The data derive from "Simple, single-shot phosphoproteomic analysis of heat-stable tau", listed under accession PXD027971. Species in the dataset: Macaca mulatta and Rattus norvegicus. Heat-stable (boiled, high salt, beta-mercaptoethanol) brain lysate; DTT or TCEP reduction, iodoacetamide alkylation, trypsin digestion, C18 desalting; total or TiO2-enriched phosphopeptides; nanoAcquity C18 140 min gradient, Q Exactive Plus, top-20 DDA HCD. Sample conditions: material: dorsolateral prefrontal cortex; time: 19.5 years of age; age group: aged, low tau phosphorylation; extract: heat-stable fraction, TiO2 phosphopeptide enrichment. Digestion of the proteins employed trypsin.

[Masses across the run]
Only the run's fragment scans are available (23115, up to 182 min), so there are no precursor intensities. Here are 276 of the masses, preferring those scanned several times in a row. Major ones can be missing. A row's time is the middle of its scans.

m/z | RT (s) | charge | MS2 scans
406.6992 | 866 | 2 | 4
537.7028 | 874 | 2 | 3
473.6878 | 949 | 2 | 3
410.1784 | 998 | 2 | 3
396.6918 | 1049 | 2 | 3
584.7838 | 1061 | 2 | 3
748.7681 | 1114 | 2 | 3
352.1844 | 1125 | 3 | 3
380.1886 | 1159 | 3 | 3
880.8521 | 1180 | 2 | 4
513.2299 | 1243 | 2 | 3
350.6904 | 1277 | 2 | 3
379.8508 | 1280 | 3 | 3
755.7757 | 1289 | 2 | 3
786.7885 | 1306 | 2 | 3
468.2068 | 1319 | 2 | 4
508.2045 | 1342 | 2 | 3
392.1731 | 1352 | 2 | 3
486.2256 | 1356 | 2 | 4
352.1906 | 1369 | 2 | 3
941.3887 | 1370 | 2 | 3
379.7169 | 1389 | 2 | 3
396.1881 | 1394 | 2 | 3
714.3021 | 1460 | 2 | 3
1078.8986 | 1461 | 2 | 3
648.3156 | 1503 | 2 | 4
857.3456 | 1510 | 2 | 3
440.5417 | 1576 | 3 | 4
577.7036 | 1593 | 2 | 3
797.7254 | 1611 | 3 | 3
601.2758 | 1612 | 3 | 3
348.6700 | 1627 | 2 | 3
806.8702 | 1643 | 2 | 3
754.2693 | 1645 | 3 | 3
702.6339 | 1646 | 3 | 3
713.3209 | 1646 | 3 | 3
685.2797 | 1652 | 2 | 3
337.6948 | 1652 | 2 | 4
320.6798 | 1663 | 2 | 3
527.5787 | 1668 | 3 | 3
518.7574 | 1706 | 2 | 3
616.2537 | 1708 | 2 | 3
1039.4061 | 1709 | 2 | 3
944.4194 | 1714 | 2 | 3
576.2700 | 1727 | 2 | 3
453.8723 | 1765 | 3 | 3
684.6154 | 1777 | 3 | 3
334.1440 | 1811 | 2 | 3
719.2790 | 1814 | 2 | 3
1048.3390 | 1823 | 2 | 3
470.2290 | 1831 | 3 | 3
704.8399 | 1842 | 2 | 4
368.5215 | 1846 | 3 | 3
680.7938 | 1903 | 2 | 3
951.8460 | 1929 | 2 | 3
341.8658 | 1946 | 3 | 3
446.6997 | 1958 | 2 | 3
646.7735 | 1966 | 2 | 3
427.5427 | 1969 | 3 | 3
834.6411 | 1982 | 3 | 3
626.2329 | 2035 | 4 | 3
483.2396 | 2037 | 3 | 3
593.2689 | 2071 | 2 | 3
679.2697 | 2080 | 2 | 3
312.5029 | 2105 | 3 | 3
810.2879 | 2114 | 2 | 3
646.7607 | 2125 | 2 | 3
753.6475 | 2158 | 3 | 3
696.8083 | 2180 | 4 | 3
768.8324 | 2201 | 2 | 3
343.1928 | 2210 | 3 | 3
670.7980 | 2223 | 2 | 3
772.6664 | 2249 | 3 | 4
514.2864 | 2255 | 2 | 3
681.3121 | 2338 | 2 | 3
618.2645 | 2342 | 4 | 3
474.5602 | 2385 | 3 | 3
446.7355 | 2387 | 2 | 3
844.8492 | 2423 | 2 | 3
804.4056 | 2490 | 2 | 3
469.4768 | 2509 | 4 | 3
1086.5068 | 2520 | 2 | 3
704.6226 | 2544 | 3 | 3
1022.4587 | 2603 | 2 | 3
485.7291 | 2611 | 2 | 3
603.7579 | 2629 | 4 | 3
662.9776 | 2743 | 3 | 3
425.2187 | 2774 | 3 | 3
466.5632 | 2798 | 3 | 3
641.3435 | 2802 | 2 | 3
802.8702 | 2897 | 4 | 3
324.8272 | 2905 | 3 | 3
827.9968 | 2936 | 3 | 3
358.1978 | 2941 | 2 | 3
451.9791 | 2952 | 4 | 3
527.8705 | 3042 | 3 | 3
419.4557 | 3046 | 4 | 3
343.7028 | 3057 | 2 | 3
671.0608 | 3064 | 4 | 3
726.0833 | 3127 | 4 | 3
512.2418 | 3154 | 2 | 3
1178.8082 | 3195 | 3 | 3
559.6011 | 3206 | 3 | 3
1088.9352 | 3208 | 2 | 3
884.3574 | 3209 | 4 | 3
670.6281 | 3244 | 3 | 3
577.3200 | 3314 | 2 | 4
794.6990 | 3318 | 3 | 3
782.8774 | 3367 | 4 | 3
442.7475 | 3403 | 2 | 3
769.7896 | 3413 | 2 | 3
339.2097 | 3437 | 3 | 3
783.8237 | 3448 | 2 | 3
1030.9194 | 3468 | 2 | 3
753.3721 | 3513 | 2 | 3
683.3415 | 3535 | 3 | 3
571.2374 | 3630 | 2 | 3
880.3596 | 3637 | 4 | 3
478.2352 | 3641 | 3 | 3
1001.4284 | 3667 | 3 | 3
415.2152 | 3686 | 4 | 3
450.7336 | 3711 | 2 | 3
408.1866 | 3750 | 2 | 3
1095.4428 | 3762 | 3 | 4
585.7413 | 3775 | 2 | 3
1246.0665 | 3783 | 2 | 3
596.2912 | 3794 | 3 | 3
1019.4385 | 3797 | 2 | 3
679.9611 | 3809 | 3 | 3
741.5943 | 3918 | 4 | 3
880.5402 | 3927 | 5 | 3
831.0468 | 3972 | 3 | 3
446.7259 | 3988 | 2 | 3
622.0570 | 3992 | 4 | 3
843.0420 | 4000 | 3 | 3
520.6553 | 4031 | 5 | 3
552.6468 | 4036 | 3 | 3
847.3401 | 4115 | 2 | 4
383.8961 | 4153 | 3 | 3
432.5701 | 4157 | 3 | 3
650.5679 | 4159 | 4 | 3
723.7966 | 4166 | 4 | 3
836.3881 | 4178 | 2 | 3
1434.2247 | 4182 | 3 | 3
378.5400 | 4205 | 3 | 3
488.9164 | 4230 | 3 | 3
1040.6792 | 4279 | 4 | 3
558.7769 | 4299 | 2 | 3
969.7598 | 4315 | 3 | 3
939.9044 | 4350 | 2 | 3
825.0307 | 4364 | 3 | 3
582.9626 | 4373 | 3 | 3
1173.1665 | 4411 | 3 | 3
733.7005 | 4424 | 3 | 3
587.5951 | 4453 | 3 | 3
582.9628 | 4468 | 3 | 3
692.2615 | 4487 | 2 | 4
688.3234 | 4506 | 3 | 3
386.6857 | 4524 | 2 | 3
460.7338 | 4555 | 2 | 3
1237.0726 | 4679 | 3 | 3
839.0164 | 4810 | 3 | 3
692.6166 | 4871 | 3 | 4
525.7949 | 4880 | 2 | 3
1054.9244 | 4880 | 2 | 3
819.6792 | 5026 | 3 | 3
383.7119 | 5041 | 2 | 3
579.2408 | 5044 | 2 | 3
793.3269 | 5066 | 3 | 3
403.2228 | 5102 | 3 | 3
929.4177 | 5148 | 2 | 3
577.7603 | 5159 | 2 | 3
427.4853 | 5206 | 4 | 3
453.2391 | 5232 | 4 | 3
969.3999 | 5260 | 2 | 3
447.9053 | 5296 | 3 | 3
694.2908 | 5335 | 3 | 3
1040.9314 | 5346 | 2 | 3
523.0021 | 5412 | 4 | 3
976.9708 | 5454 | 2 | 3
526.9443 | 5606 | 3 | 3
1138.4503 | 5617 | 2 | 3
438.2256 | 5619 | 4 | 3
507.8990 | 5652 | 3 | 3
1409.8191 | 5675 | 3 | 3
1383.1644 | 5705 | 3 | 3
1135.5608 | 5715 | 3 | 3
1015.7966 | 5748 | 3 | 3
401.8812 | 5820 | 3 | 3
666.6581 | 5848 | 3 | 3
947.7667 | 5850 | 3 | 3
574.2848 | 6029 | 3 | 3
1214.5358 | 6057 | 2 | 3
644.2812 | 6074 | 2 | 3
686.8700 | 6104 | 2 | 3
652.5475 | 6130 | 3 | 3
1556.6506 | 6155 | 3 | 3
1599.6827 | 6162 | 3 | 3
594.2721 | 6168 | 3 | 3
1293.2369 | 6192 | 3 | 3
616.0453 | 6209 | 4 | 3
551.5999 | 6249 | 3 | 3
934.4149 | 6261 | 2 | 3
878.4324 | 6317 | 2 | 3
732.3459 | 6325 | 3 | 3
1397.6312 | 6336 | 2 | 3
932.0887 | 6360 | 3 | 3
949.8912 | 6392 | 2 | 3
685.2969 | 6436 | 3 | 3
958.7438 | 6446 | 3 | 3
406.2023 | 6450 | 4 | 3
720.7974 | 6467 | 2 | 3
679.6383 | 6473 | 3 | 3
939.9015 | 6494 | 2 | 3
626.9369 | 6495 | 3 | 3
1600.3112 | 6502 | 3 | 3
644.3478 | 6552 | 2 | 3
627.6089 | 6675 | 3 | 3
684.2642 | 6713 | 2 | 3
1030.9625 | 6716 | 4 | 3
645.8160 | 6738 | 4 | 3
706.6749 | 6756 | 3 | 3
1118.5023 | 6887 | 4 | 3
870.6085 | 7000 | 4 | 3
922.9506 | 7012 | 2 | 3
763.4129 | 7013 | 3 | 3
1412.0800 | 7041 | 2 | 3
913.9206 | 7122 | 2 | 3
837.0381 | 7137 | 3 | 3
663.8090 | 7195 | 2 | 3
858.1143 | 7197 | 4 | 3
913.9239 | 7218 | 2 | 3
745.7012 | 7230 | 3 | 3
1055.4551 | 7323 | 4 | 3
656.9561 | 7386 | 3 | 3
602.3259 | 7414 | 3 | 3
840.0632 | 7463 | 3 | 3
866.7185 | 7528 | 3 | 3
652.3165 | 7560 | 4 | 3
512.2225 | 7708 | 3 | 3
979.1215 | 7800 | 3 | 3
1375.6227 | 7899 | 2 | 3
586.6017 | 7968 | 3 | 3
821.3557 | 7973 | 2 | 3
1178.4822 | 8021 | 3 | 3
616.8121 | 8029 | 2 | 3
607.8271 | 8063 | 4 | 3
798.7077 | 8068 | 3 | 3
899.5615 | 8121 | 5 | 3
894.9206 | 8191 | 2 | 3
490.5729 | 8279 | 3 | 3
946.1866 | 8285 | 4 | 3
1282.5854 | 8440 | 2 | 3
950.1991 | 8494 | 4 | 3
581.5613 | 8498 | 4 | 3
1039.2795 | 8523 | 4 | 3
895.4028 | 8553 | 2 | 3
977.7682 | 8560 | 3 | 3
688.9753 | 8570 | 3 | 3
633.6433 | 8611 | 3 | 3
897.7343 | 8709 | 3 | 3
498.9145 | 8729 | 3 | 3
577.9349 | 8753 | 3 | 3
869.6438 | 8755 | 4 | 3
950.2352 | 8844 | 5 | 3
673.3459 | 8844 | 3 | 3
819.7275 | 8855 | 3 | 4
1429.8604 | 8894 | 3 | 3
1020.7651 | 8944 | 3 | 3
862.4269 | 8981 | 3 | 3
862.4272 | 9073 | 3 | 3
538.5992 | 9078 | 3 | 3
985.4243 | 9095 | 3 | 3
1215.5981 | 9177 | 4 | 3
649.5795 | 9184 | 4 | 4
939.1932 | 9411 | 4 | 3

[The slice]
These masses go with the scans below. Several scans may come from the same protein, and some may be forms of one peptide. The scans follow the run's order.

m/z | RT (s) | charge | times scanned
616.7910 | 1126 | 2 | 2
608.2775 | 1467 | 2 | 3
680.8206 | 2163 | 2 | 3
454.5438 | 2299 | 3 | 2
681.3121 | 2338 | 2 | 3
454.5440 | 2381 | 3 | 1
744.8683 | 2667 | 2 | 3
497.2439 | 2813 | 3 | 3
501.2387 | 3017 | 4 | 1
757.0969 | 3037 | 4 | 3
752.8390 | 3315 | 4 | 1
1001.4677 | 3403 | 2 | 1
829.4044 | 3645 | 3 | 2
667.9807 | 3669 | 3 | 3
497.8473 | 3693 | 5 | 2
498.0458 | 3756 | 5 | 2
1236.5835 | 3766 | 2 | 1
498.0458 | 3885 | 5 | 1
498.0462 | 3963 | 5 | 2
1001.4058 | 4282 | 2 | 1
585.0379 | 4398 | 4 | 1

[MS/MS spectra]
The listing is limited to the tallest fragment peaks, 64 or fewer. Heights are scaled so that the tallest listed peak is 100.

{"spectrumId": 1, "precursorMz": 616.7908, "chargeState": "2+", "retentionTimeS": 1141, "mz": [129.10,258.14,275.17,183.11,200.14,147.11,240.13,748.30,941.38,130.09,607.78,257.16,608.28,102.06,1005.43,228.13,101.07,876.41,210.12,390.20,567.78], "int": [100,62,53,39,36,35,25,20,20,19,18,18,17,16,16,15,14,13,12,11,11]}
Peptide candidates:
- QVEKNDEDQK - 99%
From: a variant or close relative of Neuromodulin (EGK_11312, G7MKD0)
Matched peaks: 101.07 [a(1)], 102.06 [E immonium], 129.10 [y(1)-H2O], 130.09 [y(1)-NH3], 147.11 [y(1)], 200.14 [a(2)], 210.12 [b(2)-H2O], 228.13 [b(2)], 257.16 [y(2)-H2O], 258.14 [y(2)-NH3], 275.17 [y(2)], 390.20 [y(3)], 607.78 [p-H2O++], 608.28 [p-NH3++], 748.30 [y(6)], 876.41 [y(7)], 941.38 [b(8)-NH3], 1005.43 [y(8)]

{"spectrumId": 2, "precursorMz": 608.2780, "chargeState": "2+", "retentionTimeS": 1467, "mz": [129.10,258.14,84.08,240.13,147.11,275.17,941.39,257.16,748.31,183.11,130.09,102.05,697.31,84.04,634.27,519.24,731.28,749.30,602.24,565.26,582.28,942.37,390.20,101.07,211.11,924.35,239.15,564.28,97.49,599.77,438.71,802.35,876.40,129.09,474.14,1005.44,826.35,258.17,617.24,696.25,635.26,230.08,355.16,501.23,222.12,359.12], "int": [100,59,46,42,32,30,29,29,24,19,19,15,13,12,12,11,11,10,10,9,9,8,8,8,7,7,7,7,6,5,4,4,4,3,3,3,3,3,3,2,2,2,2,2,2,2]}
Compared with scan 1, the neutral mass is about 17.03 Da lighter. Recurring here: scan 1's y(1), y(2), y(3), y(6), y(7) and y(8). Shifted by that mass: scan 1's b(2) to 211.11.
Peptide candidates:
- [Gln->pyro-Glu]-QVEKNDEDQK - 99%
From: a variant or close relative of Neuromodulin (EGK_11312, G7MKD0)
Matched peaks: 84.04 [a(1)], 84.08 [K-NH3 immonium], 101.07 [Q immonium], 102.05 [E immonium], 129.10 [y(1)-H2O], 130.09 [y(1)-NH3], 147.11 [y(1)], 183.11 [a(2)], 211.11 [b(2)], 230.08 [int. ND], 257.16 [y(2)-H2O], 258.14 [y(2)-NH3], 275.17 [y(2)], 359.12 [int. NDE], 390.20 [y(3)], 438.71 [y(7)++], 474.14 [int. NDED], 501.23 [y(4)-H2O], 519.24 [y(4)], 564.28 [b(5)-H2O], 565.26 [b(5)-NH3], 582.28 [b(5)], 599.77 [p-NH3++], 617.24 [y(5)-NH3], 634.27 [y(5)], 697.31 [b(6)], 731.28 [y(6)-NH3], 748.31 [y(6)], 826.35 [b(7)], 876.40 [y(7)], 924.35 [b(8)-NH3], 941.39 [b(8)], 1005.44 [y(8)]

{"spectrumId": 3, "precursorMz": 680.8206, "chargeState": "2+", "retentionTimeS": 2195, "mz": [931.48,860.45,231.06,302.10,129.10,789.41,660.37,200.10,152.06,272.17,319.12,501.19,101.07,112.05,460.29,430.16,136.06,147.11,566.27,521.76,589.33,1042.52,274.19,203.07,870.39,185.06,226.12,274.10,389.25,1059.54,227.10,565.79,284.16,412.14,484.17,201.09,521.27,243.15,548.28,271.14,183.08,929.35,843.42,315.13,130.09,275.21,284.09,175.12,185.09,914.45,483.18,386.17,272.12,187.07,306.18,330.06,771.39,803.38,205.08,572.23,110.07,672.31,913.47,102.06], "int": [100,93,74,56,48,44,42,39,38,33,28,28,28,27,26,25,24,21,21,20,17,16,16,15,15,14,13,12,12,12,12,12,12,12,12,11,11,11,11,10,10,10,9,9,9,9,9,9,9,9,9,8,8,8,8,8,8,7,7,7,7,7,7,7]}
Peptide candidates:
- DDAQAAEAEANKK - 99%
From: Neuromodulin (EGK_11312, G7MKD0)
Matched peaks: 101.07 [Q immonium], 102.06 [E immonium], 129.10 [y(1)-H2O], 130.09 [y(1)-NH3], 147.11 [y(1)], 183.08 [int. AE-H2O], 187.07 [int. DA], 200.10 [int. AQ], 201.09 [int. AE], 203.07 [a(2)], 231.06 [b(2)], 243.15 [int. NK], 271.14 [int. AQA], 272.12 [int. AAE], 274.10 [a(3)], 275.21 [y(2)], 284.09 [b(3)-H2O], 302.10 [b(3)], 315.13 [int. DAQ], 386.17 [int. DAQA], 389.25 [y(3)], 412.14 [b(4)-H2O], 430.16 [b(4)], 460.29 [y(4)], 483.18 [b(5)-H2O], 484.17 [b(5)-NH3], 501.19 [b(5)], 521.27 [y(10)-H2O++], 521.76 [y(10)-NH3++], 565.79 [y(11)++], 572.23 [b(6)], 589.33 [y(5)], 660.37 [y(6)], 672.31 [p-NH3++], 771.39 [y(7)-H2O], 789.41 [y(7)], 843.42 [y(8)-NH3], 860.45 [y(8)], 913.47 [y(9)-H2O], 914.45 [y(9)-NH3], 931.48 [y(9)], 1042.52 [y(10)-NH3], 1059.54 [y(10)]

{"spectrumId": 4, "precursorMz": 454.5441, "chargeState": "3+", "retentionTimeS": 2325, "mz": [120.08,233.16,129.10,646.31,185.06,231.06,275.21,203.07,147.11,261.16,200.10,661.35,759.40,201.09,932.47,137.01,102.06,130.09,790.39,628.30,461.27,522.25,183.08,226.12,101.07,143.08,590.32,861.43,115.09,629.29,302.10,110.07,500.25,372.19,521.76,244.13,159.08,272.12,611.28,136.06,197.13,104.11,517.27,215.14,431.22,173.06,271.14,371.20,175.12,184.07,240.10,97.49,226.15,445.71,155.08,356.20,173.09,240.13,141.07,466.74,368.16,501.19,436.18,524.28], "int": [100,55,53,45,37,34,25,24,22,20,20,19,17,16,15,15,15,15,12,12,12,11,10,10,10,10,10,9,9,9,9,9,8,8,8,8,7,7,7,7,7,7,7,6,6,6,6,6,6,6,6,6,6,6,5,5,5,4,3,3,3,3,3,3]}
Compared with scan 3, this peptide measures about 0.98 Da heavier. The peaks in common include scan 3's b(2), b(3), b(5), y(1) and y(2). Shifted by that mass: that scan's y(4) to 461.27, y(5) to 590.32, y(6) to 661.35, y(7) to 790.39, y(8) to 861.43.
Peptide candidates:
- DDAQAAEAEAN[Deamidated]KK - 98%
From: Neuromodulin (EGK_11312, G7MKD0)
Matched peaks: 101.07 [Q immonium], 102.06 [E immonium], 129.10 [y(1)-H2O], 130.09 [y(1)-NH3], 147.11 [y(1)], 203.07 [a(2)], 231.06 [b(2)], 271.14 [int. AQA], 272.12 [int. AAE], 275.21 [y(2)], 302.10 [b(3)], 431.22 [y(8)++], 461.27 [y(4)], 466.74 [y(9)++], 501.19 [b(5)], 521.76 [y(10)-H2O++], 522.25 [y(10)-NH3++], 590.32 [y(5)], 661.35 [y(6)], 790.39 [y(7)], 861.43 [y(8)], 932.47 [y(9)]

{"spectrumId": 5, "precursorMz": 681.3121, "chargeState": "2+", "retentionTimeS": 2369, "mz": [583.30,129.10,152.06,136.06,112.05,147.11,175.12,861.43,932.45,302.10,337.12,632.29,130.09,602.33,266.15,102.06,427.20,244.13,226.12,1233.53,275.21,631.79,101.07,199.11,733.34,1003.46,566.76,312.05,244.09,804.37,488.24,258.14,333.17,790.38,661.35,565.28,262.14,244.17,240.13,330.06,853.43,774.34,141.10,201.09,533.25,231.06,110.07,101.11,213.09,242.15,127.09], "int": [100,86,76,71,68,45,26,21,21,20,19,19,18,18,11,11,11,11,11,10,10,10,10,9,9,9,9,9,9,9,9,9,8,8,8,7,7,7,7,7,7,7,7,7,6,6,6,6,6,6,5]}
Peptide candidates:
- KDDAQAAEAEAN[Deamidated]K - 99%
From: Neuromodulin (EGK_11312, G7MKD0)
Matched peaks: 101.07 [Q immonium], 101.11 [a(1)], 102.06 [E immonium], 129.10 [y(1)-H2O], 130.09 [y(1)-NH3], 147.11 [y(1)], 226.12 [b(2)-H2O], 244.13 [b(2)], 262.14 [y(2)], 333.17 [y(3)], 533.25 [y(5)], 733.34 [y(7)], 804.37 [y(8)], 932.45 [y(9)], 1003.46 [y(10)], 1233.53 [y(12)]

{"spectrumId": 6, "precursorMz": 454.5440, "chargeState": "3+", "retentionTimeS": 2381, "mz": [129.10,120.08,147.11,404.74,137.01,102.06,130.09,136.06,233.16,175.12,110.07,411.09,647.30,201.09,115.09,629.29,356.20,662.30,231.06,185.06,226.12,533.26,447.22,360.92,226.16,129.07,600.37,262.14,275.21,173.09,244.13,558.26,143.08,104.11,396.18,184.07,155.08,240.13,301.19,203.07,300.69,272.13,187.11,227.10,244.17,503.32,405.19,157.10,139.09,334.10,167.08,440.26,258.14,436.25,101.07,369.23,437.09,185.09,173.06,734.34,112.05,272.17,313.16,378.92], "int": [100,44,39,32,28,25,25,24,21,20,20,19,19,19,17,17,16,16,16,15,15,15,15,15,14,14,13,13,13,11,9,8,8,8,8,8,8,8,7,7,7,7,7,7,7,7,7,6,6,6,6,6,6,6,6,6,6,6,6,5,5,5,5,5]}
Same neutral mass as scan 5, in a different charge state and at about the same time. The peaks in common include scan 5's b(2), y(1) and y(2).
Peptide candidates:
- KDDAQAAEAEAN[Deamidated]K - 99%
From: Neuromodulin (EGK_11312, G7MKD0)
Matched peaks: 101.07 [Q immonium], 102.06 [E immonium], 129.10 [y(1)-H2O], 130.09 [y(1)-NH3], 147.11 [y(1)], 226.12 [b(2)-H2O], 227.10 [b(2)-NH3], 244.13 [b(2)], 262.14 [y(2)], 533.26 [y(5)], 558.26 [b(5)], 629.29 [b(6)], 662.30 [y(6)]

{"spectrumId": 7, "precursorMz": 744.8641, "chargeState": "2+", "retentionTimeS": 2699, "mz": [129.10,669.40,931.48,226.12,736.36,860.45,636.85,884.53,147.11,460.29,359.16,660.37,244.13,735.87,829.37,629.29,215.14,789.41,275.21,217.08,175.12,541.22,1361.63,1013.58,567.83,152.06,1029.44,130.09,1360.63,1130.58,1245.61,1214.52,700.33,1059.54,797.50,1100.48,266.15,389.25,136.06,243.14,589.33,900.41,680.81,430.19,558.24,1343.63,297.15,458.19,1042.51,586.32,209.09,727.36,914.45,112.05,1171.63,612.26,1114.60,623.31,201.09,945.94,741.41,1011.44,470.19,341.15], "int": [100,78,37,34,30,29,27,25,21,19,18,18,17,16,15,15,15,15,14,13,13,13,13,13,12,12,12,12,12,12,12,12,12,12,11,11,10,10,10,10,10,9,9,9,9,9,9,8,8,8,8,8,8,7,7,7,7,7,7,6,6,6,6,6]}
Against scan 3, this peptide measures about 128.09 Da heavier. The peaks in common include that scan's y(3), y(4), y(5), y(6), y(7), y(8), y(9) and y(10). Shifted by that mass: that scan's b(2) to 359.16 (b(3) here), b(3) to 430.19 (b(4) here), b(4) to 558.24 (b(5) here), b(5) to 629.29 (b(6) here), b(6) to 700.33 (b(7) here).
Peptide candidates:
- KDDAQAAEAEANKK - 90%
From: Neuromodulin (EGK_11312, G7MKD0)
Matched peaks: 129.10 [y(1)-H2O], 130.09 [y(1)-NH3], 147.11 [y(1)], 201.09 [int. AE], 226.12 [b(2)-H2O], 243.14 [int. NK], 244.13 [b(2)], 275.21 [y(2)], 341.15 [b(3)-H2O], 359.16 [b(3)], 389.25 [y(3)], 430.19 [b(4)], 460.29 [y(4)], 541.22 [b(5)-NH3], 558.24 [b(5)], 589.33 [y(5)], 612.26 [b(6)-NH3], 623.31 [y(12)++], 629.29 [b(6)], 660.37 [y(6)], 680.81 [y(13)++], 700.33 [b(7)], 736.36 [p-NH3++], 789.41 [y(7)], 829.37 [b(8)], 860.45 [y(8)], 900.41 [b(9)], 914.45 [y(9)-NH3], 931.48 [y(9)], 1011.44 [b(10)-H2O], 1029.44 [b(10)], 1042.51 [y(10)-NH3], 1059.54 [y(10)], 1100.48 [b(11)], 1130.58 [y(11)], 1214.52 [b(12)], 1245.61 [y(12)], 1360.63 [y(13)], 1361.63 [y(13) 13C]

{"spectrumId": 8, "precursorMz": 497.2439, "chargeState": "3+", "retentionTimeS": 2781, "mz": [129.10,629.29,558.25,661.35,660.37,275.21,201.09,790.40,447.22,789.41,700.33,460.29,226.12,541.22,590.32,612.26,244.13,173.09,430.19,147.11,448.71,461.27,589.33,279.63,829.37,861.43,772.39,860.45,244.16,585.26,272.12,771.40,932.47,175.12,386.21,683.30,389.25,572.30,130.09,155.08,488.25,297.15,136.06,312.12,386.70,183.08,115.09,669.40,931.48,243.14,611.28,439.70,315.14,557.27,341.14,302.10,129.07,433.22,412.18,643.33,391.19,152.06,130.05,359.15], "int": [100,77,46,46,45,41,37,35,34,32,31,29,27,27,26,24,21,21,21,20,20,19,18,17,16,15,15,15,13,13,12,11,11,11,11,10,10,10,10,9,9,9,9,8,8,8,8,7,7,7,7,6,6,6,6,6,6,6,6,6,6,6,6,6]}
Peptide candidates:
- KDDAQAAEAEANKK via the M+1 peak - 85%
- none of these - 15%
From: Neuromodulin (EGK_11312, G7MKD0)
Matched peaks: 129.10 [y(1)-H2O], 130.09 [y(1)-NH3], 147.11 [y(1)], 173.09 [int. AE-CO], 183.08 [int. AE-H2O], 201.09 [int. AE], 226.12 [b(2)-H2O], 243.14 [int. NK], 244.13 [b(2)], 272.12 [int. AAE], 275.21 [y(2)], 279.63 [b(5)++], 302.10 [int. DDA], 315.14 [b(6)++], 341.14 [b(3)-H2O], 359.15 [b(3)], 386.70 [y(7)-NH3++], 389.25 [y(3)], 412.18 [b(4)-H2O], 430.19 [b(4)], 460.29 [y(4)], 541.22 [b(5)-NH3], 558.25 [b(5)], 572.30 [y(5)-NH3], 589.33 [y(5)], 611.28 [b(6)-H2O], 612.26 [b(6)-NH3], 629.29 [b(6)], 643.33 [y(6)-NH3], 660.37 [y(6)], 683.30 [b(7)-NH3], 700.33 [b(7)], 771.40 [y(7)-H2O], 772.39 [y(7)-NH3], 789.41 [y(7)], 829.37 [b(8)], 860.45 [y(8)], 931.48 [y(9)]

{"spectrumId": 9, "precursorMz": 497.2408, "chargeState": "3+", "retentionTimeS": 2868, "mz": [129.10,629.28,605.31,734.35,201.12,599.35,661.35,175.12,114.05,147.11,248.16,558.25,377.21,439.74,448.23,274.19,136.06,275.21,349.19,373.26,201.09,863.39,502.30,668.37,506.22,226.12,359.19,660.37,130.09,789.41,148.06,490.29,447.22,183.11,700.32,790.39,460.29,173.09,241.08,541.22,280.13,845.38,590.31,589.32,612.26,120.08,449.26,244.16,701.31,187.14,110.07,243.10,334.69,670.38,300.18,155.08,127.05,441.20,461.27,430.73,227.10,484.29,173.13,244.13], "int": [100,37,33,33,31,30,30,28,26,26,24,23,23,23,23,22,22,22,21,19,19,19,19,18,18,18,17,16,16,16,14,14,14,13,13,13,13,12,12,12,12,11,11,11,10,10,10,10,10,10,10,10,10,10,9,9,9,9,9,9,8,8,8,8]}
Compared with scan 7, the neutral mass is about 0.99 Da heavier. Recurring here: that scan's b(2), b(5), b(6), b(7), y(1) and y(2). Shifted by that mass: scan 7's y(4) to 461.27, y(5) to 590.31, y(6) to 661.35, y(7) to 790.39.
Peptide candidates:
- KDDAQAAEAEAN[Deamidated]KK - 85%
- KDDAQAAEAEANKK via the M+1 peak - 10%
From: Neuromodulin (EGK_11312, G7MKD0)
Matched peaks, taking the likeliest candidate: 114.05 [b(2)-NH3++], 129.10 [y(1)-H2O], 130.09 [y(1)-NH3], 147.11 [y(1)], 226.12 [b(2)-H2O], 227.10 [b(2)-NH3], 244.13 [b(2)], 275.21 [y(2)], 461.27 [y(4)], 506.22 [b(10)-H2O++], 541.22 [b(5)-NH3], 558.25 [b(5)], 590.31 [y(5)], 612.26 [b(6)-NH3], 629.28 [b(6)], 661.35 [y(6)], 700.32 [b(7)], 790.39 [y(7)]

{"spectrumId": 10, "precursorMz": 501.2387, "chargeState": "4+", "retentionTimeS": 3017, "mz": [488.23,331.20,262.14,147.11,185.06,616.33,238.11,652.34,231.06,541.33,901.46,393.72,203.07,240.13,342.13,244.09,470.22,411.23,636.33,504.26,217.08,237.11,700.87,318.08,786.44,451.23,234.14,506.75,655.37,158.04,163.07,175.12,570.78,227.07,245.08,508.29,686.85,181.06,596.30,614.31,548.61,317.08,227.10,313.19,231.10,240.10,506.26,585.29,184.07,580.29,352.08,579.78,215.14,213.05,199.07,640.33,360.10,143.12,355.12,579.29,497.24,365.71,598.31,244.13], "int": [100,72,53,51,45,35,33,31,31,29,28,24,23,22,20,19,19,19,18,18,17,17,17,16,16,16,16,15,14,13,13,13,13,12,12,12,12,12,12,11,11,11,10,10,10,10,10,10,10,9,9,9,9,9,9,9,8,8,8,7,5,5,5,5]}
Peptide candidates:
- N[Deamidated]DEDQKIEQDGIKPEDK - 90%
From: Neuromodulin (EGK_11312, G7MKD0)
Matched peaks: 147.11 [y(1)], 203.07 [a(2)], 213.05 [b(2)-H2O], 217.08 [int. DE-CO], 227.07 [int. DE-H2O], 227.10 [int. PE], 231.06 [b(2)], 244.09 [int. DQ], 244.13 [y(2)-H2O], 245.08 [int. DE], 262.14 [y(2)], 342.13 [int. PED], 360.10 [b(3)], 393.72 [y(7)++], 451.23 [y(8)++], 470.22 [y(4)-H2O], 488.23 [y(4)], 506.26 [y(9)-H2O++], 506.75 [y(9)-NH3++], 570.78 [y(10)-H2O++], 579.78 [y(10)++], 580.29 [y(10)++ 13C], 598.31 [y(5)-H2O], 616.33 [y(5)], 636.33 [y(11)++], 786.44 [y(7)], 901.46 [y(8)]

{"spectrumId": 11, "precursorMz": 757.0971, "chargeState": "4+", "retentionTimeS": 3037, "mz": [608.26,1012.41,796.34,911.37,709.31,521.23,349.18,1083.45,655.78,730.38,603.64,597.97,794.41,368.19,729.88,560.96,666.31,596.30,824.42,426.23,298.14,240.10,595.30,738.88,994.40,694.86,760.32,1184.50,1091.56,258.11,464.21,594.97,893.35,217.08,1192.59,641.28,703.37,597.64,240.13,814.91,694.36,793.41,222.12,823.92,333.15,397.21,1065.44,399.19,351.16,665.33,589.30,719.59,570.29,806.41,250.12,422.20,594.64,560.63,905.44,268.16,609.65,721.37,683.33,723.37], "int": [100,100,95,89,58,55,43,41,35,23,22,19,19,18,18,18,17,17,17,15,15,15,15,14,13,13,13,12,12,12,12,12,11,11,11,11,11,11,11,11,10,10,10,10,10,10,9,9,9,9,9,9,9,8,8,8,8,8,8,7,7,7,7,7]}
Peptide candidates:
- QEKPAEKPAET[Phospho]PVATSPTATDSTSGDSSR - 75%
- QEKPAEKPAETPVATS[Phospho]PTATDSTSGDSSR - 20%
From: UV excision repair protein RAD23 (RAD23B, H9YX93)
Matched peaks, taking the likeliest candidate: 217.08 [int. TD], 240.10 [b(2)-H2O], 258.11 [b(2)], 268.16 [int. PVA], 298.14 [int. PAE], 349.18 [y(3)], 368.19 [b(3)-H2O], 397.21 [b(7)-H2O++], 426.23 [int. EKPA], 464.21 [y(4)], 521.23 [y(5)], 596.30 [b(11)-H3PO4++], 608.26 [y(6)], 641.28 [y(13)++], 665.33 [b(6)-H2O], 666.31 [b(6)-NH3], 683.33 [b(6)], 694.36 [b(13)-H3PO4++], 694.86 [b(13)-H3PO4++ 13C], 709.31 [y(7)], 729.88 [b(14)-H3PO4++], 730.38 [b(14)-H3PO4++ 13C], 793.41 [b(7)-H2O], 796.34 [y(8)], 823.92 [b(16)-H3PO4++], 824.42 [b(16)-H3PO4++ 13C], 893.35 [y(9)-H2O], 911.37 [y(9)], 994.40 [y(10)-H2O], 1012.41 [y(10)], 1065.44 [y(11)-H2O], 1083.45 [y(11)], 1184.50 [y(12)]

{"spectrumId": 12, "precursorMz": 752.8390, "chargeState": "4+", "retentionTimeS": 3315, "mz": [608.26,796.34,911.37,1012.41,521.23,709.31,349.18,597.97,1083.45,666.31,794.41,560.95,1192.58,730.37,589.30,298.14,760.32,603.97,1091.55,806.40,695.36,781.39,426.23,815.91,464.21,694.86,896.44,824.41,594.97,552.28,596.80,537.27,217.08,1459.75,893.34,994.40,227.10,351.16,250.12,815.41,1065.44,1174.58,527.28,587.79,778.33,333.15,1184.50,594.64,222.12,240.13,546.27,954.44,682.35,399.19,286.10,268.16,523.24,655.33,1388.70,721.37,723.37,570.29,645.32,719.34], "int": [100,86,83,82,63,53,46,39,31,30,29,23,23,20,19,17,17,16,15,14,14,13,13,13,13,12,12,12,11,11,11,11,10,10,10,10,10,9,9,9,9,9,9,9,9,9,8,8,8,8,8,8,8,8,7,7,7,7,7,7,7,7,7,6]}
Peptide candidates:
- [Gln->pyro-Glu]-QEKPAEKPAETPVATS[Phospho]PTATDSTSGDSSR - 85%
- [Gln->pyro-Glu]-QEKPAEKPAETPVAT[Phospho]SPTATDSTSGDSSR - 15%
From: UV excision repair protein RAD23 (RAD23B, H9YX93)
Matched peaks, taking the likeliest candidate: 217.08 [int. TD], 268.16 [int. PVA], 298.14 [int. PAE], 349.18 [y(3)], 351.16 [b(3)-H2O], 399.19 [int. PAET], 426.23 [int. EKPA], 464.21 [y(4)], 521.23 [y(5)], 537.27 [b(5)], 546.27 [b(10)++], 587.79 [b(11)-H2O++], 596.80 [b(11)++], 608.26 [y(6)], 645.32 [b(12)++], 666.31 [b(6)], 694.86 [b(13)++], 695.36 [b(13)++ 13C], 709.31 [y(7)], 721.37 [b(14)-H2O++], 730.37 [b(14)++], 778.33 [y(8)-H2O], 794.41 [b(7)], 796.34 [y(8)], 815.41 [b(16)-H3PO4++], 815.91 [b(16)-H3PO4++ 13C], 911.37 [y(9)], 954.44 [b(18)-H2O++], 994.40 [y(10)-H2O], 1012.41 [y(10)], 1065.44 [y(11)-H2O], 1083.45 [y(11)], 1091.55 [b(10)], 1174.58 [b(11)-H2O], 1184.50 [y(12)], 1192.58 [b(11)], 1388.70 [b(13)], 1459.75 [b(14)]

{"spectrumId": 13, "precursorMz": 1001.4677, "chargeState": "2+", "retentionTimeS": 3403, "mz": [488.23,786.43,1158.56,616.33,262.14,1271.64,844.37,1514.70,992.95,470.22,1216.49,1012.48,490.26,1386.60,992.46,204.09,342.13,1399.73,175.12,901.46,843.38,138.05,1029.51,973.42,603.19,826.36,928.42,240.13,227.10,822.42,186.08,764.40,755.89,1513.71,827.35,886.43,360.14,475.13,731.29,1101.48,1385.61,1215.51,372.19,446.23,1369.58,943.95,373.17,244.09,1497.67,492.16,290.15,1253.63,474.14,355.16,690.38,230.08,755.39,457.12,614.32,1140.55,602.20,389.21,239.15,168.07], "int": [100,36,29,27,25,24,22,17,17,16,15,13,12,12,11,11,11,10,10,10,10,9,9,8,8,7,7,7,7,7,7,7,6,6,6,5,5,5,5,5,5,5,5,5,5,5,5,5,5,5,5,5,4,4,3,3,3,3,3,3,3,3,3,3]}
Same neutral mass as scan 10, at another charge, but 6 min later. Shared peaks include that scan's y(2), y(4), y(5), y(7) and y(8).
Peptide candidates:
- N[Deamidated]DEDQKIEQDGIKPEDK - 98%
From: Neuromodulin (EGK_11312, G7MKD0)
Matched peaks: 227.10 [int. PE], 244.09 [int. DQ], 262.14 [y(2)], 342.13 [int. PED], 372.19 [int. DQK], 373.17 [y(3)-H2O], 457.12 [b(4)-H2O], 470.22 [y(4)-H2O], 475.13 [b(4)], 488.23 [y(4)], 603.19 [b(5)], 616.33 [y(5)], 731.29 [b(6)], 755.39 [y(13)-H2O++], 755.89 [y(13)-NH3++], 764.40 [y(13)++], 786.43 [y(7)], 826.36 [b(7)-H2O], 827.35 [b(7)-NH3], 844.37 [b(7)], 886.43 [y(15)++], 901.46 [y(8)], 928.42 [b(16)++], 943.95 [y(16)++], 973.42 [b(8)], 992.46 [p-H2O++], 992.95 [p-NH3++], 1012.48 [y(9)-NH3], 1029.51 [y(9)], 1101.48 [b(9)], 1140.55 [y(10)-H2O], 1158.56 [y(10)], 1216.49 [b(10)], 1253.63 [y(11)-H2O], 1271.64 [y(11)], 1369.58 [b(12)-NH3], 1386.60 [b(12)], 1399.73 [y(12)], 1497.67 [b(13)-NH3], 1514.70 [b(13)]

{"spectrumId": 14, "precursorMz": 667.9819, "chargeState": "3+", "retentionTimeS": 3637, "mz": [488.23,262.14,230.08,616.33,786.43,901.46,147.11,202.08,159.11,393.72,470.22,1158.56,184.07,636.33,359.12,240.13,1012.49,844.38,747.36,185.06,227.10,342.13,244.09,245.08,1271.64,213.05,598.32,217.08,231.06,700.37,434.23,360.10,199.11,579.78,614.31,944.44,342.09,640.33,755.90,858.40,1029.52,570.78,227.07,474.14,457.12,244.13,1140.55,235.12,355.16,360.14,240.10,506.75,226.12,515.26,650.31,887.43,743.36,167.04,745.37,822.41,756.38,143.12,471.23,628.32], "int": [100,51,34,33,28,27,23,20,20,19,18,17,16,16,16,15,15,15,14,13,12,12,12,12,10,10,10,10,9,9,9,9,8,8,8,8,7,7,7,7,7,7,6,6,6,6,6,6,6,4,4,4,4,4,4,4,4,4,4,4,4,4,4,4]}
The same neutral mass as scan 10, in a different charge state, but 10 min later. A modification may sit on another residue here, which would move the fragments between the two sites. The peaks in common include that scan's y(2), y(4), y(5), y(7), y(7)++, y(8), y(10)++ and y(11)++.
Peptide candidates:
- NDEDQ[Deamidated]KIEQDGIKPEDK - 85%
- NDEDQKIEQDGIKPEDK via the M+1 peak - 15%
From: Neuromodulin (EGK_11312, G7MKD0)
Matched peaks, taking the likeliest candidate: 147.11 [y(1)], 199.11 [int. PE-CO], 202.08 [a(2)], 213.05 [b(2)-NH3], 217.08 [int. DE-CO], 227.07 [int. DE-H2O], 227.10 [int. PE], 230.08 [b(2)], 244.09 [int. QD], 244.13 [y(2)-H2O], 245.08 [int. DE], 262.14 [y(2)], 342.09 [b(3)-NH3], 342.13 [int. PED], 359.12 [b(3)], 360.10 [int. DED], 393.72 [y(7)++], 457.12 [b(4)-NH3], 470.22 [y(4)-H2O], 474.14 [b(4)], 488.23 [y(4)], 506.75 [y(9)-NH3++], 570.78 [y(10)-H2O++], 579.78 [y(10)++], 598.32 [y(5)-H2O], 616.33 [y(5)], 636.33 [y(11)++], 700.37 [y(12)++], 756.38 [y(13)-NH3++], 786.43 [y(7)], 822.41 [y(14)++], 901.46 [y(8)], 944.44 [y(16)++], 1012.49 [y(9)-NH3], 1029.52 [y(9)], 1140.55 [y(10)-H2O], 1158.56 [y(10)], 1271.64 [y(11)]

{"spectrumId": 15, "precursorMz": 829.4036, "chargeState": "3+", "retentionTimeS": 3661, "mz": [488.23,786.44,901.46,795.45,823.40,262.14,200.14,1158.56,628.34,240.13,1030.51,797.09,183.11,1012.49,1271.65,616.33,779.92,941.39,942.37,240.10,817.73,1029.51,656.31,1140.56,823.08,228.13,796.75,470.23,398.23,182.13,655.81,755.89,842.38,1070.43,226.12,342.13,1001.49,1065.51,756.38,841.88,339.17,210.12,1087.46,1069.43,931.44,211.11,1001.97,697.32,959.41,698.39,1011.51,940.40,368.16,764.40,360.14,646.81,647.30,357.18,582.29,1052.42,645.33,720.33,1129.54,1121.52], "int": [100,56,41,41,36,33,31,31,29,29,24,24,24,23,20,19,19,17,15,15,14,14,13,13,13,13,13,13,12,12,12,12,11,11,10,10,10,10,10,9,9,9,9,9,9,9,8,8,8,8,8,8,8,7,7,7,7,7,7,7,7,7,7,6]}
Compared with scan 10, the neutral mass is about 484.26 Da heavier. Shared peaks include scan 10's y(2), y(4), y(5), y(7) and y(8).
Peptide candidates:
- QVEKN[Deamidated]DEDQKIEQDGIKPEDK - 80%
- QVEKNDEDQ[Deamidated]KIEQDGIKPEDK - 5%
- QVEKNDEDQKIEQDGIKPEDK via the M+1 peak - 5%
From: a variant or close relative of Neuromodulin (EGK_11312, G7MKD0)
Matched peaks, taking the likeliest candidate: 200.14 [a(2)], 210.12 [b(2)-H2O], 211.11 [b(2)-NH3], 228.13 [b(2)], 262.14 [y(2)], 339.17 [b(3)-H2O], 342.13 [int. PED], 357.18 [b(3)], 470.23 [y(4)-H2O], 488.23 [y(4)], 582.29 [b(5)-H2O], 616.33 [y(5)], 655.81 [b(11)-H2O++], 656.31 [b(11)-H2O++ 13C], 697.32 [b(6)-H2O], 720.33 [b(12)-H2O++], 755.89 [y(13)-NH3++], 764.40 [y(13)++], 786.44 [y(7)], 823.40 [p-H2O+++], 841.88 [b(14)-H2O++], 842.38 [b(14)-NH3++], 901.46 [y(8)], 941.39 [b(8)-H2O], 942.37 [b(8)-NH3], 1011.51 [y(9)-H2O], 1012.49 [y(9)-NH3], 1029.51 [y(9)], 1065.51 [y(18)++], 1069.43 [b(9)-H2O], 1070.43 [b(9)-NH3], 1121.52 [y(19)-NH3++], 1140.56 [y(10)-H2O], 1158.56 [y(10)], 1271.65 [y(11)]

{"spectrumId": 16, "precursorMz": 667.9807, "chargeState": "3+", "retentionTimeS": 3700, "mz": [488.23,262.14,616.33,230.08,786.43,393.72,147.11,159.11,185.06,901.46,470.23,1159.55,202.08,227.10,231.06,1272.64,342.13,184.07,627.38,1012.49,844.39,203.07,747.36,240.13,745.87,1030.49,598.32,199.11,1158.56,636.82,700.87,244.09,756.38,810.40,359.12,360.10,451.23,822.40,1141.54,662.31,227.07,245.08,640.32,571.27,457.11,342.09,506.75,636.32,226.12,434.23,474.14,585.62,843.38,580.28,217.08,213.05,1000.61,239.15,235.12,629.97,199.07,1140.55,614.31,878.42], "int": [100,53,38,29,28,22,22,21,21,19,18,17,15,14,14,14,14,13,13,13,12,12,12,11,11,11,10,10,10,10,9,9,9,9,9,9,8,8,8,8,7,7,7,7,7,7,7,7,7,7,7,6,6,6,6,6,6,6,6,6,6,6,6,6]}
The same neutral mass as scan 13, in a different charge state, but 5 min later. A modification may sit on another residue here, which would move the fragments between the two sites. Shared peaks include scan 13's y(2), y(4), y(5), y(7) and y(8).
Peptide candidates:
- NDEDQKIEQ[Deamidated]DGIKPEDK - 99%
From: Neuromodulin (EGK_11312, G7MKD0)
Matched peaks: 147.11 [y(1)], 199.11 [int. PE-CO], 202.08 [a(2)], 213.05 [b(2)-NH3], 217.08 [int. DE-CO], 227.07 [int. DE-H2O], 227.10 [int. PE], 230.08 [b(2)], 244.09 [int. DQ], 245.08 [int. DE], 262.14 [y(2)], 342.09 [b(3)-NH3], 342.13 [int. PED], 359.12 [b(3)], 360.10 [int. DED], 393.72 [y(7)++], 451.23 [y(8)++], 457.11 [b(4)-NH3], 470.23 [y(4)-H2O], 474.14 [b(4)], 488.23 [y(4)], 506.75 [y(9)-H2O++], 571.27 [y(10)-H2O++], 580.28 [y(10)++], 598.32 [y(5)-H2O], 616.33 [y(5)], 636.82 [y(11)++], 662.31 [p-NH3+++], 700.87 [y(12)++], 756.38 [y(13)-NH3++], 786.43 [y(7)], 822.40 [y(14)++], 843.38 [b(7)], 878.42 [y(15)-NH3++], 901.46 [y(8)], 1012.49 [y(9)-H2O], 1030.49 [y(9)], 1141.54 [y(10)-H2O], 1159.55 [y(10)], 1272.64 [y(11)]

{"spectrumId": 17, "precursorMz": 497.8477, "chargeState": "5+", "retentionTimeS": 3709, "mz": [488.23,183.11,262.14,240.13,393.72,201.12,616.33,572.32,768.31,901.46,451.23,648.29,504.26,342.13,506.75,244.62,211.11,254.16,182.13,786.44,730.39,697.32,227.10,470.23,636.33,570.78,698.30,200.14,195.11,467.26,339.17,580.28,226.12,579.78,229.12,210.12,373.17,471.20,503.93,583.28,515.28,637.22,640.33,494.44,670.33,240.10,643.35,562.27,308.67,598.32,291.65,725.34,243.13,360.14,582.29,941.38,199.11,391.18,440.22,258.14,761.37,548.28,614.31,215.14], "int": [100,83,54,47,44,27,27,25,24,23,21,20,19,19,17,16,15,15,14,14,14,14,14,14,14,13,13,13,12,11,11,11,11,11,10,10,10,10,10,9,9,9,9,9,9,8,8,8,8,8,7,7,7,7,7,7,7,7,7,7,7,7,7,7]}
Against scan 10, this peptide measures about 483.28 Da heavier. Shared peaks include that scan's y(4), y(5), y(7), y(7)++, y(8), y(8)++, y(10)++ and y(11)++.
Peptide candidates:
- QVEKNDEDQKIEQDGIKPEDK - 99%
From: a variant or close relative of Neuromodulin (EGK_11312, G7MKD0)
Matched peaks: 199.11 [int. PE-CO], 200.14 [a(2)], 201.12 [int. VE-CO], 210.12 [b(2)-H2O], 211.11 [b(2)-NH3], 215.14 [int. IE-CO], 227.10 [int. PE], 229.12 [int. VE], 240.13 [int. EK-H2O], 243.13 [int. IE], 244.62 [y(4)++], 258.14 [int. EK], 262.14 [y(2)], 291.65 [b(5)-NH3++], 308.67 [y(5)++], 339.17 [b(3)-H2O], 342.13 [int. PED], 373.17 [y(3)-H2O], 391.18 [y(3)], 393.72 [y(7)++], 451.23 [y(8)++], 467.26 [y(12)+++], 470.23 [y(4)-H2O], 471.20 [y(4)-NH3], 488.23 [y(4)], 494.44 [p-NH3^5], 506.75 [y(9)-NH3++], 548.28 [y(14)+++], 570.78 [y(10)-H2O++], 579.78 [y(10)++], 580.28 [y(10)++ 13C], 582.29 [b(5)-NH3], 598.32 [y(5)-H2O], 616.33 [y(5)], 636.33 [y(11)++], 697.32 [b(6)-NH3], 786.44 [y(7)], 901.46 [y(8)], 941.38 [b(8)-NH3]

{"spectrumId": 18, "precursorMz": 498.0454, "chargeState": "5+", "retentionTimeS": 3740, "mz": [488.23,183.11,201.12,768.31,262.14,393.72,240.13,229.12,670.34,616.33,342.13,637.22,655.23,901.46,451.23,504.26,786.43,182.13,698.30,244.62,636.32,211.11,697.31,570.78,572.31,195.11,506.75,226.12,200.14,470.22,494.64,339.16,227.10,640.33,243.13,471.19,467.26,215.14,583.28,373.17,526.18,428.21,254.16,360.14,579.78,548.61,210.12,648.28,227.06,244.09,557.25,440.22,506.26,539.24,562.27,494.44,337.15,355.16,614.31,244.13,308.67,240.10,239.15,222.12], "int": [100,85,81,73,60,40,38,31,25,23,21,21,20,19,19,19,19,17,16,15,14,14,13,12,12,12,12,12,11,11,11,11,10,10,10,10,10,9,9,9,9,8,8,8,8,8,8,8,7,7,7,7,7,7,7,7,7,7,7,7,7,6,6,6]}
Peptide candidates:
- QVEKN[Deamidated]DEDQKIEQDGIKPEDK - 40%
- Q[Deamidated]VEKNDEDQKIEQDGIKPEDK - 25%
- QVEKNDEDQKIEQDGIKPEDK via the M+1 peak - 20%
- none of these - 15%
From: a variant or close relative of Neuromodulin (EGK_11312, G7MKD0)
Matched peaks, taking the likeliest candidate: 200.14 [a(2)], 201.12 [int. VE-CO], 210.12 [b(2)-H2O], 211.11 [b(2)-NH3], 215.14 [int. IE-CO], 227.10 [int. PE], 229.12 [int. VE], 243.13 [int. IE], 244.09 [int. DQ], 244.13 [y(2)-H2O], 244.62 [y(4)++], 262.14 [y(2)], 308.67 [y(5)++], 339.16 [b(3)-H2O], 342.13 [int. PED], 373.17 [y(3)-H2O], 393.72 [y(7)++], 451.23 [y(8)++], 470.22 [y(4)-H2O], 471.19 [b(8)-H2O++], 488.23 [y(4)], 494.44 [p-H2O^5], 494.64 [p-NH3^5], 506.26 [y(9)-H2O++], 506.75 [y(9)-NH3++], 570.78 [y(10)-H2O++], 579.78 [y(10)++], 583.28 [b(5)-NH3], 616.33 [y(5)], 636.32 [y(11)++], 697.31 [b(6)-H2O], 698.30 [b(6)-NH3], 786.43 [y(7)], 901.46 [y(8)]

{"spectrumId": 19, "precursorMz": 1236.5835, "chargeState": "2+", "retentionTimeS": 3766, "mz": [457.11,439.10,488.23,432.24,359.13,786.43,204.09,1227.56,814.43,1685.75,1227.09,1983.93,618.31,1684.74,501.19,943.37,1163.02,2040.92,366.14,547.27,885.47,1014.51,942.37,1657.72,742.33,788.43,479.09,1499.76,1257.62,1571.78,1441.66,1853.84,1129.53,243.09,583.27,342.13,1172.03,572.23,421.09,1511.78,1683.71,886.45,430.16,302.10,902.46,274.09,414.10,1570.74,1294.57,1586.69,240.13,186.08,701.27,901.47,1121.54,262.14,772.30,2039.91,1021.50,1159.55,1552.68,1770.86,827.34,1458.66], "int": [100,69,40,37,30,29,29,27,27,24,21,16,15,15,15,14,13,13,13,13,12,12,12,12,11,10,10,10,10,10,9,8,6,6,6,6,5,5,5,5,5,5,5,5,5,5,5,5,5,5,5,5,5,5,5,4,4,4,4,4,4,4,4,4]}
Peptide candidates:
- DDAQAAEAEANKKDEAPVADGVEK via the M+1 peak - 99%
From: Neuromodulin (EGK_11312, G7MKD0)
Matched peaks: 302.10 [b(3)], 430.16 [b(4)], 432.24 [y(4)], 501.19 [b(5)], 547.27 [y(5)], 572.23 [b(6)], 618.31 [y(6)], 701.27 [b(7)], 772.30 [b(8)], 814.43 [y(8)], 885.47 [y(9)], 1014.51 [y(10)], 1021.50 [y(20)++], 1129.53 [y(11)], 1163.02 [b(23)++], 1227.09 [p-H2O++], 1227.56 [p-NH3++], 1257.62 [y(12)], 1499.76 [y(14)], 1586.69 [b(15)], 1657.72 [b(16)], 1770.86 [y(17)], 1853.84 [b(18)], 2039.91 [b(20)], 2040.92 [b(20) 13C]

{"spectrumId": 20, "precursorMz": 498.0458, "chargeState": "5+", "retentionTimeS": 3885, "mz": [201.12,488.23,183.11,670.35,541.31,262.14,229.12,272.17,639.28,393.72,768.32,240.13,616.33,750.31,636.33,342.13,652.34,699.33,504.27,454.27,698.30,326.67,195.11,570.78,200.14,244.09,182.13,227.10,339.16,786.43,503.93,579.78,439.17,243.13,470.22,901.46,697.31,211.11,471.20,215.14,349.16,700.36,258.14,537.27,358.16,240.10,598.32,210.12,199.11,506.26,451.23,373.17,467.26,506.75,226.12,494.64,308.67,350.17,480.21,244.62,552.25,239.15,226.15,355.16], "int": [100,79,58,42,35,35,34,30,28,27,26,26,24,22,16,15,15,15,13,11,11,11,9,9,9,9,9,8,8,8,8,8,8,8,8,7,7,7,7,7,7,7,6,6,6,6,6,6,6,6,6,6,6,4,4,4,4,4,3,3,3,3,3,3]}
Peptide candidates:
- QVEKN[Deamidated]DEDQKIEQDGIKPEDK - 40%
- QVEKNDEDQKIEQDGIKPEDK via the M+1 peak - 35%
- Q[Deamidated]VEKNDEDQKIEQDGIKPEDK - 20%
From: a variant or close relative of Neuromodulin (EGK_11312, G7MKD0)
Matched peaks, taking the likeliest candidate: 200.14 [a(2)], 210.12 [b(2)-H2O], 211.11 [b(2)-NH3], 244.62 [y(4)++], 262.14 [y(2)], 308.67 [y(5)++], 339.16 [b(3)-H2O], 342.13 [int. PED], 349.16 [b(6)-H2O++], 358.16 [b(6)++], 373.17 [y(3)-H2O], 393.72 [y(7)++], 451.23 [y(8)++], 470.22 [y(4)-H2O], 471.20 [b(8)-H2O++], 488.23 [y(4)], 494.64 [p-NH3^5], 506.26 [y(9)-H2O++], 506.75 [y(9)-NH3++], 570.78 [y(10)-H2O++], 579.78 [y(10)++], 598.32 [y(5)-H2O], 616.33 [y(5)], 636.33 [y(11)++], 697.31 [b(6)-H2O], 698.30 [b(6)-NH3], 700.36 [y(12)++], 786.43 [y(7)], 901.46 [y(8)]

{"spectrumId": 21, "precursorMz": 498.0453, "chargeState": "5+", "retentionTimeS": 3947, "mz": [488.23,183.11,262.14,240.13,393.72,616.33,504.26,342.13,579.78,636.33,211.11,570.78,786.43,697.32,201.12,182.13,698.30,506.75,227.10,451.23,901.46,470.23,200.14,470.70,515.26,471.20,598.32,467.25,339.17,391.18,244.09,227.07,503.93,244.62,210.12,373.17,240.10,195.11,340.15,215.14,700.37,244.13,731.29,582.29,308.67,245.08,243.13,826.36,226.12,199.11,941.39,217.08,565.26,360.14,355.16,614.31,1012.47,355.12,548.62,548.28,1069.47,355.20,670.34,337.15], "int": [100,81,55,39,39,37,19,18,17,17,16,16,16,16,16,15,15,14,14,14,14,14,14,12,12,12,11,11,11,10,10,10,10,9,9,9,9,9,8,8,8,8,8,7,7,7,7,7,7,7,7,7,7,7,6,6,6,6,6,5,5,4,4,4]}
Relative to scan 17, the neutral mass is about 0.99 Da heavier. Shared peaks include scan 17's y(7), y(7)++, y(8), y(8)++, y(10)++, y(11)++, y(12)+++ and y(14)+++.
Peptide candidates:
- QVEKN[Deamidated]DEDQKIEQDGIKPEDK - 50%
- QVEKNDEDQKIEQDGIKPEDK via the M+1 peak - 30%
- Q[Deamidated]VEKNDEDQKIEQDGIKPEDK - 5%
From: a variant or close relative of Neuromodulin (EGK_11312, G7MKD0)
Matched peaks, taking the likeliest candidate: 199.11 [int. PE-CO], 200.14 [a(2)], 210.12 [b(2)-H2O], 211.11 [b(2)-NH3], 215.14 [int. IE-CO], 217.08 [int. DE-CO], 227.07 [int. DE-H2O], 227.10 [int. PE], 243.13 [int. IE], 244.09 [int. DQ], 244.13 [y(2)-H2O], 244.62 [y(4)++], 245.08 [int. DE], 262.14 [y(2)], 308.67 [y(5)++], 339.17 [b(3)-H2O], 340.15 [b(3)-NH3], 342.13 [int. PED], 355.20 [int. KPE], 373.17 [y(3)-H2O], 391.18 [y(3)], 393.72 [y(7)++], 451.23 [y(8)++], 467.25 [y(12)+++], 471.20 [b(8)-H2O++], 488.23 [y(4)], 506.75 [y(9)-NH3++], 515.26 [y(9)++], 548.28 [y(14)+++], 548.62 [y(14)+++ 13C], 570.78 [y(10)-H2O++], 579.78 [y(10)++], 582.29 [b(5)-H2O], 598.32 [y(5)-H2O], 616.33 [y(5)], 636.33 [y(11)++], 697.32 [b(6)-H2O], 698.30 [b(6)-NH3], 700.37 [y(12)++], 786.43 [y(7)], 826.36 [b(7)-H2O], 901.46 [y(8)], 941.39 [b(8)-H2O]

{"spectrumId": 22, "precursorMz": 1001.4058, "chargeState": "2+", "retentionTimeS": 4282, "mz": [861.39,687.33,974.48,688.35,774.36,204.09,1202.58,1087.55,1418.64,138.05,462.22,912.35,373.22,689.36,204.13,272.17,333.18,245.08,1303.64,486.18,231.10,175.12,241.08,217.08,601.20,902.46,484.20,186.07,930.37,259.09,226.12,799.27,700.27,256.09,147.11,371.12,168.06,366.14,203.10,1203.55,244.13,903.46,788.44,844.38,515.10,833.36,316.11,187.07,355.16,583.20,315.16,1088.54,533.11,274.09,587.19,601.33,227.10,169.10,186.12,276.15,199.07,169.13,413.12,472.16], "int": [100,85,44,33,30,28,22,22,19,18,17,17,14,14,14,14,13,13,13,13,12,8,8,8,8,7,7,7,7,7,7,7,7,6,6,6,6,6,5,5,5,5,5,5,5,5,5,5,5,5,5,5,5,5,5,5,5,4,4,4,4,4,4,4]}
Peptide candidates:
- TES[Phospho]GEDTDLISSPQEEGK - 85%
- none of these - 15%
From: Trans-golgi network protein 2 (TGOLN2, A0A1D5QHS8)
Matched peaks: 147.11 [y(1)], 186.12 [y(2)-H2O], 187.07 [int. GE], 199.07 [int. DT-H2O], 203.10 [a(2)], 204.13 [y(2)], 217.08 [int. DT], 226.12 [int. PQ], 231.10 [b(2)], 241.08 [int. EE-H2O], 245.08 [int. ED], 259.09 [int. EE], 315.16 [y(3)-H2O], 316.11 [int. EEG], 333.18 [y(3)], 355.16 [int. PQE], 462.22 [y(4)], 484.20 [int. PQEE], 486.18 [b(5)-H3PO4], 601.20 [b(6)-H3PO4], 687.33 [y(6)], 774.36 [y(7)], 844.38 [y(8)-NH3], 861.39 [y(8)], 930.37 [b(9)-H3PO4], 974.48 [y(9)], 1087.55 [y(10)], 1202.58 [y(11)], 1303.64 [y(12)], 1418.64 [y(13)]

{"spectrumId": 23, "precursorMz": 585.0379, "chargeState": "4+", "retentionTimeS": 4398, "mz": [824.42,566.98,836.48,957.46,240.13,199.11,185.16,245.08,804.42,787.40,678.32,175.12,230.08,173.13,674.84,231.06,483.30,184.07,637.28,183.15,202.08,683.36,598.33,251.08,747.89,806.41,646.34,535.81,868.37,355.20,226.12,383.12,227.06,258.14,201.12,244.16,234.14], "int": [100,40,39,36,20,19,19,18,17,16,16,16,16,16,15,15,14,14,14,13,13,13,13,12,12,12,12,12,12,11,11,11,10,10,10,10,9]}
Against scan 16, the neutral mass is about 335.20 Da heavier. The peaks in common include that scan's b(2). Moved by the same mass, divided by the ion's charge: scan 16's y(10)++ to 747.89 (y(13)++ here), y(11)++ to 804.42 (y(14)++ here).
Peptide candidates:
- NDEDQKIEQDGIKPEDKAHK - 90%
From: Neuromodulin (EGK_11312, G7MKD0)
Matched peaks: 202.08 [a(2)], 230.08 [b(2)], 355.20 [y(3)], 483.30 [y(4)], 598.33 [y(5)], 674.84 [y(12)-NH3++], 678.32 [int. PEDKAH], 683.36 [y(12)++], 747.89 [y(13)++], 804.42 [y(14)++], 806.41 [y(7)-H2O], 824.42 [y(7)]

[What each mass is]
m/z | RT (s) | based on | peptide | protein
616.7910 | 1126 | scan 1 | QVEKNDEDQK | a variant or close relative of Neuromodulin (G7MKD0)
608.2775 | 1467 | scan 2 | [Gln->pyro-Glu]-QVEKNDEDQK | a variant or close relative of Neuromodulin (G7MKD0)
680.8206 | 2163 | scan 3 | DDAQAAEAEANKK | Neuromodulin (G7MKD0)
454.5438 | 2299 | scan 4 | DDAQAAEAEAN[Deamidated]KK | Neuromodulin (G7MKD0)
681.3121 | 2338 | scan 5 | KDDAQAAEAEAN[Deamidated]K | Neuromodulin (G7MKD0)
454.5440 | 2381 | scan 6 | KDDAQAAEAEAN[Deamidated]K | Neuromodulin (G7MKD0)
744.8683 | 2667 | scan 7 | KDDAQAAEAEANKK | Neuromodulin (G7MKD0)
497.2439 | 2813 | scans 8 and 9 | KDDAQAAEAEANKK via the M+1 peak | Neuromodulin (G7MKD0)
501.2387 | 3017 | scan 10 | N[Deamidated]DEDQKIEQDGIKPEDK | Neuromodulin (G7MKD0)
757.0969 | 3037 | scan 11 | QEKPAEKPAET[Phospho]PVATSPTATDSTSGDSSR (site uncertain) | RAD23B
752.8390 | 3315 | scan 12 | [Gln->pyro-Glu]-QEKPAEKPAETPVATS[Phospho]PTATDSTSGDSSR (site uncertain) | RAD23B
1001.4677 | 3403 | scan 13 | N[Deamidated]DEDQKIEQDGIKPEDK | Neuromodulin (G7MKD0)
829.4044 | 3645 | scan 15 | QVEKN[Deamidated]DEDQKIEQDGIKPEDK (modification uncertain) | a variant or close relative of Neuromodulin (G7MKD0)
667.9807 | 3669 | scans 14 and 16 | NDEDQKIEQ[Deamidated]DGIKPEDK | Neuromodulin (G7MKD0)
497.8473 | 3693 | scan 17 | QVEKNDEDQKIEQDGIKPEDK | a variant or close relative of Neuromodulin (G7MKD0)
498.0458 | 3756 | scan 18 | QVEKN[Deamidated]DEDQKIEQDGIKPEDK (modification uncertain) | a variant or close relative of Neuromodulin (G7MKD0)
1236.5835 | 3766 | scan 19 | DDAQAAEAEANKKDEAPVADGVEK via the M+1 peak | Neuromodulin (G7MKD0)
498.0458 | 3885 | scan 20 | QVEKN[Deamidated]DEDQKIEQDGIKPEDK (modification uncertain) | a variant or close relative of Neuromodulin (G7MKD0)
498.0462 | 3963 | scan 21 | QVEKN[Deamidated]DEDQKIEQDGIKPEDK (modification uncertain) | a variant or close relative of Neuromodulin (G7MKD0)
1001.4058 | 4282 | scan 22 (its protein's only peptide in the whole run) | TES[Phospho]GEDTDLISSPQEEGK | TGOLN2 (rests on one peptide)
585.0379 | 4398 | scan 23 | NDEDQKIEQDGIKPEDKAHK | Neuromodulin (G7MKD0)

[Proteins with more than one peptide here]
- Scans 1, 2, 3, 4, 5, 6, 7, 8, 9, 10, 13, 14, 15, 16, 17, 18, 19, 20, 21 and 23: 8 peptides of Neuromodulin (EGK_11312, G7MKD0) or of its close relatives.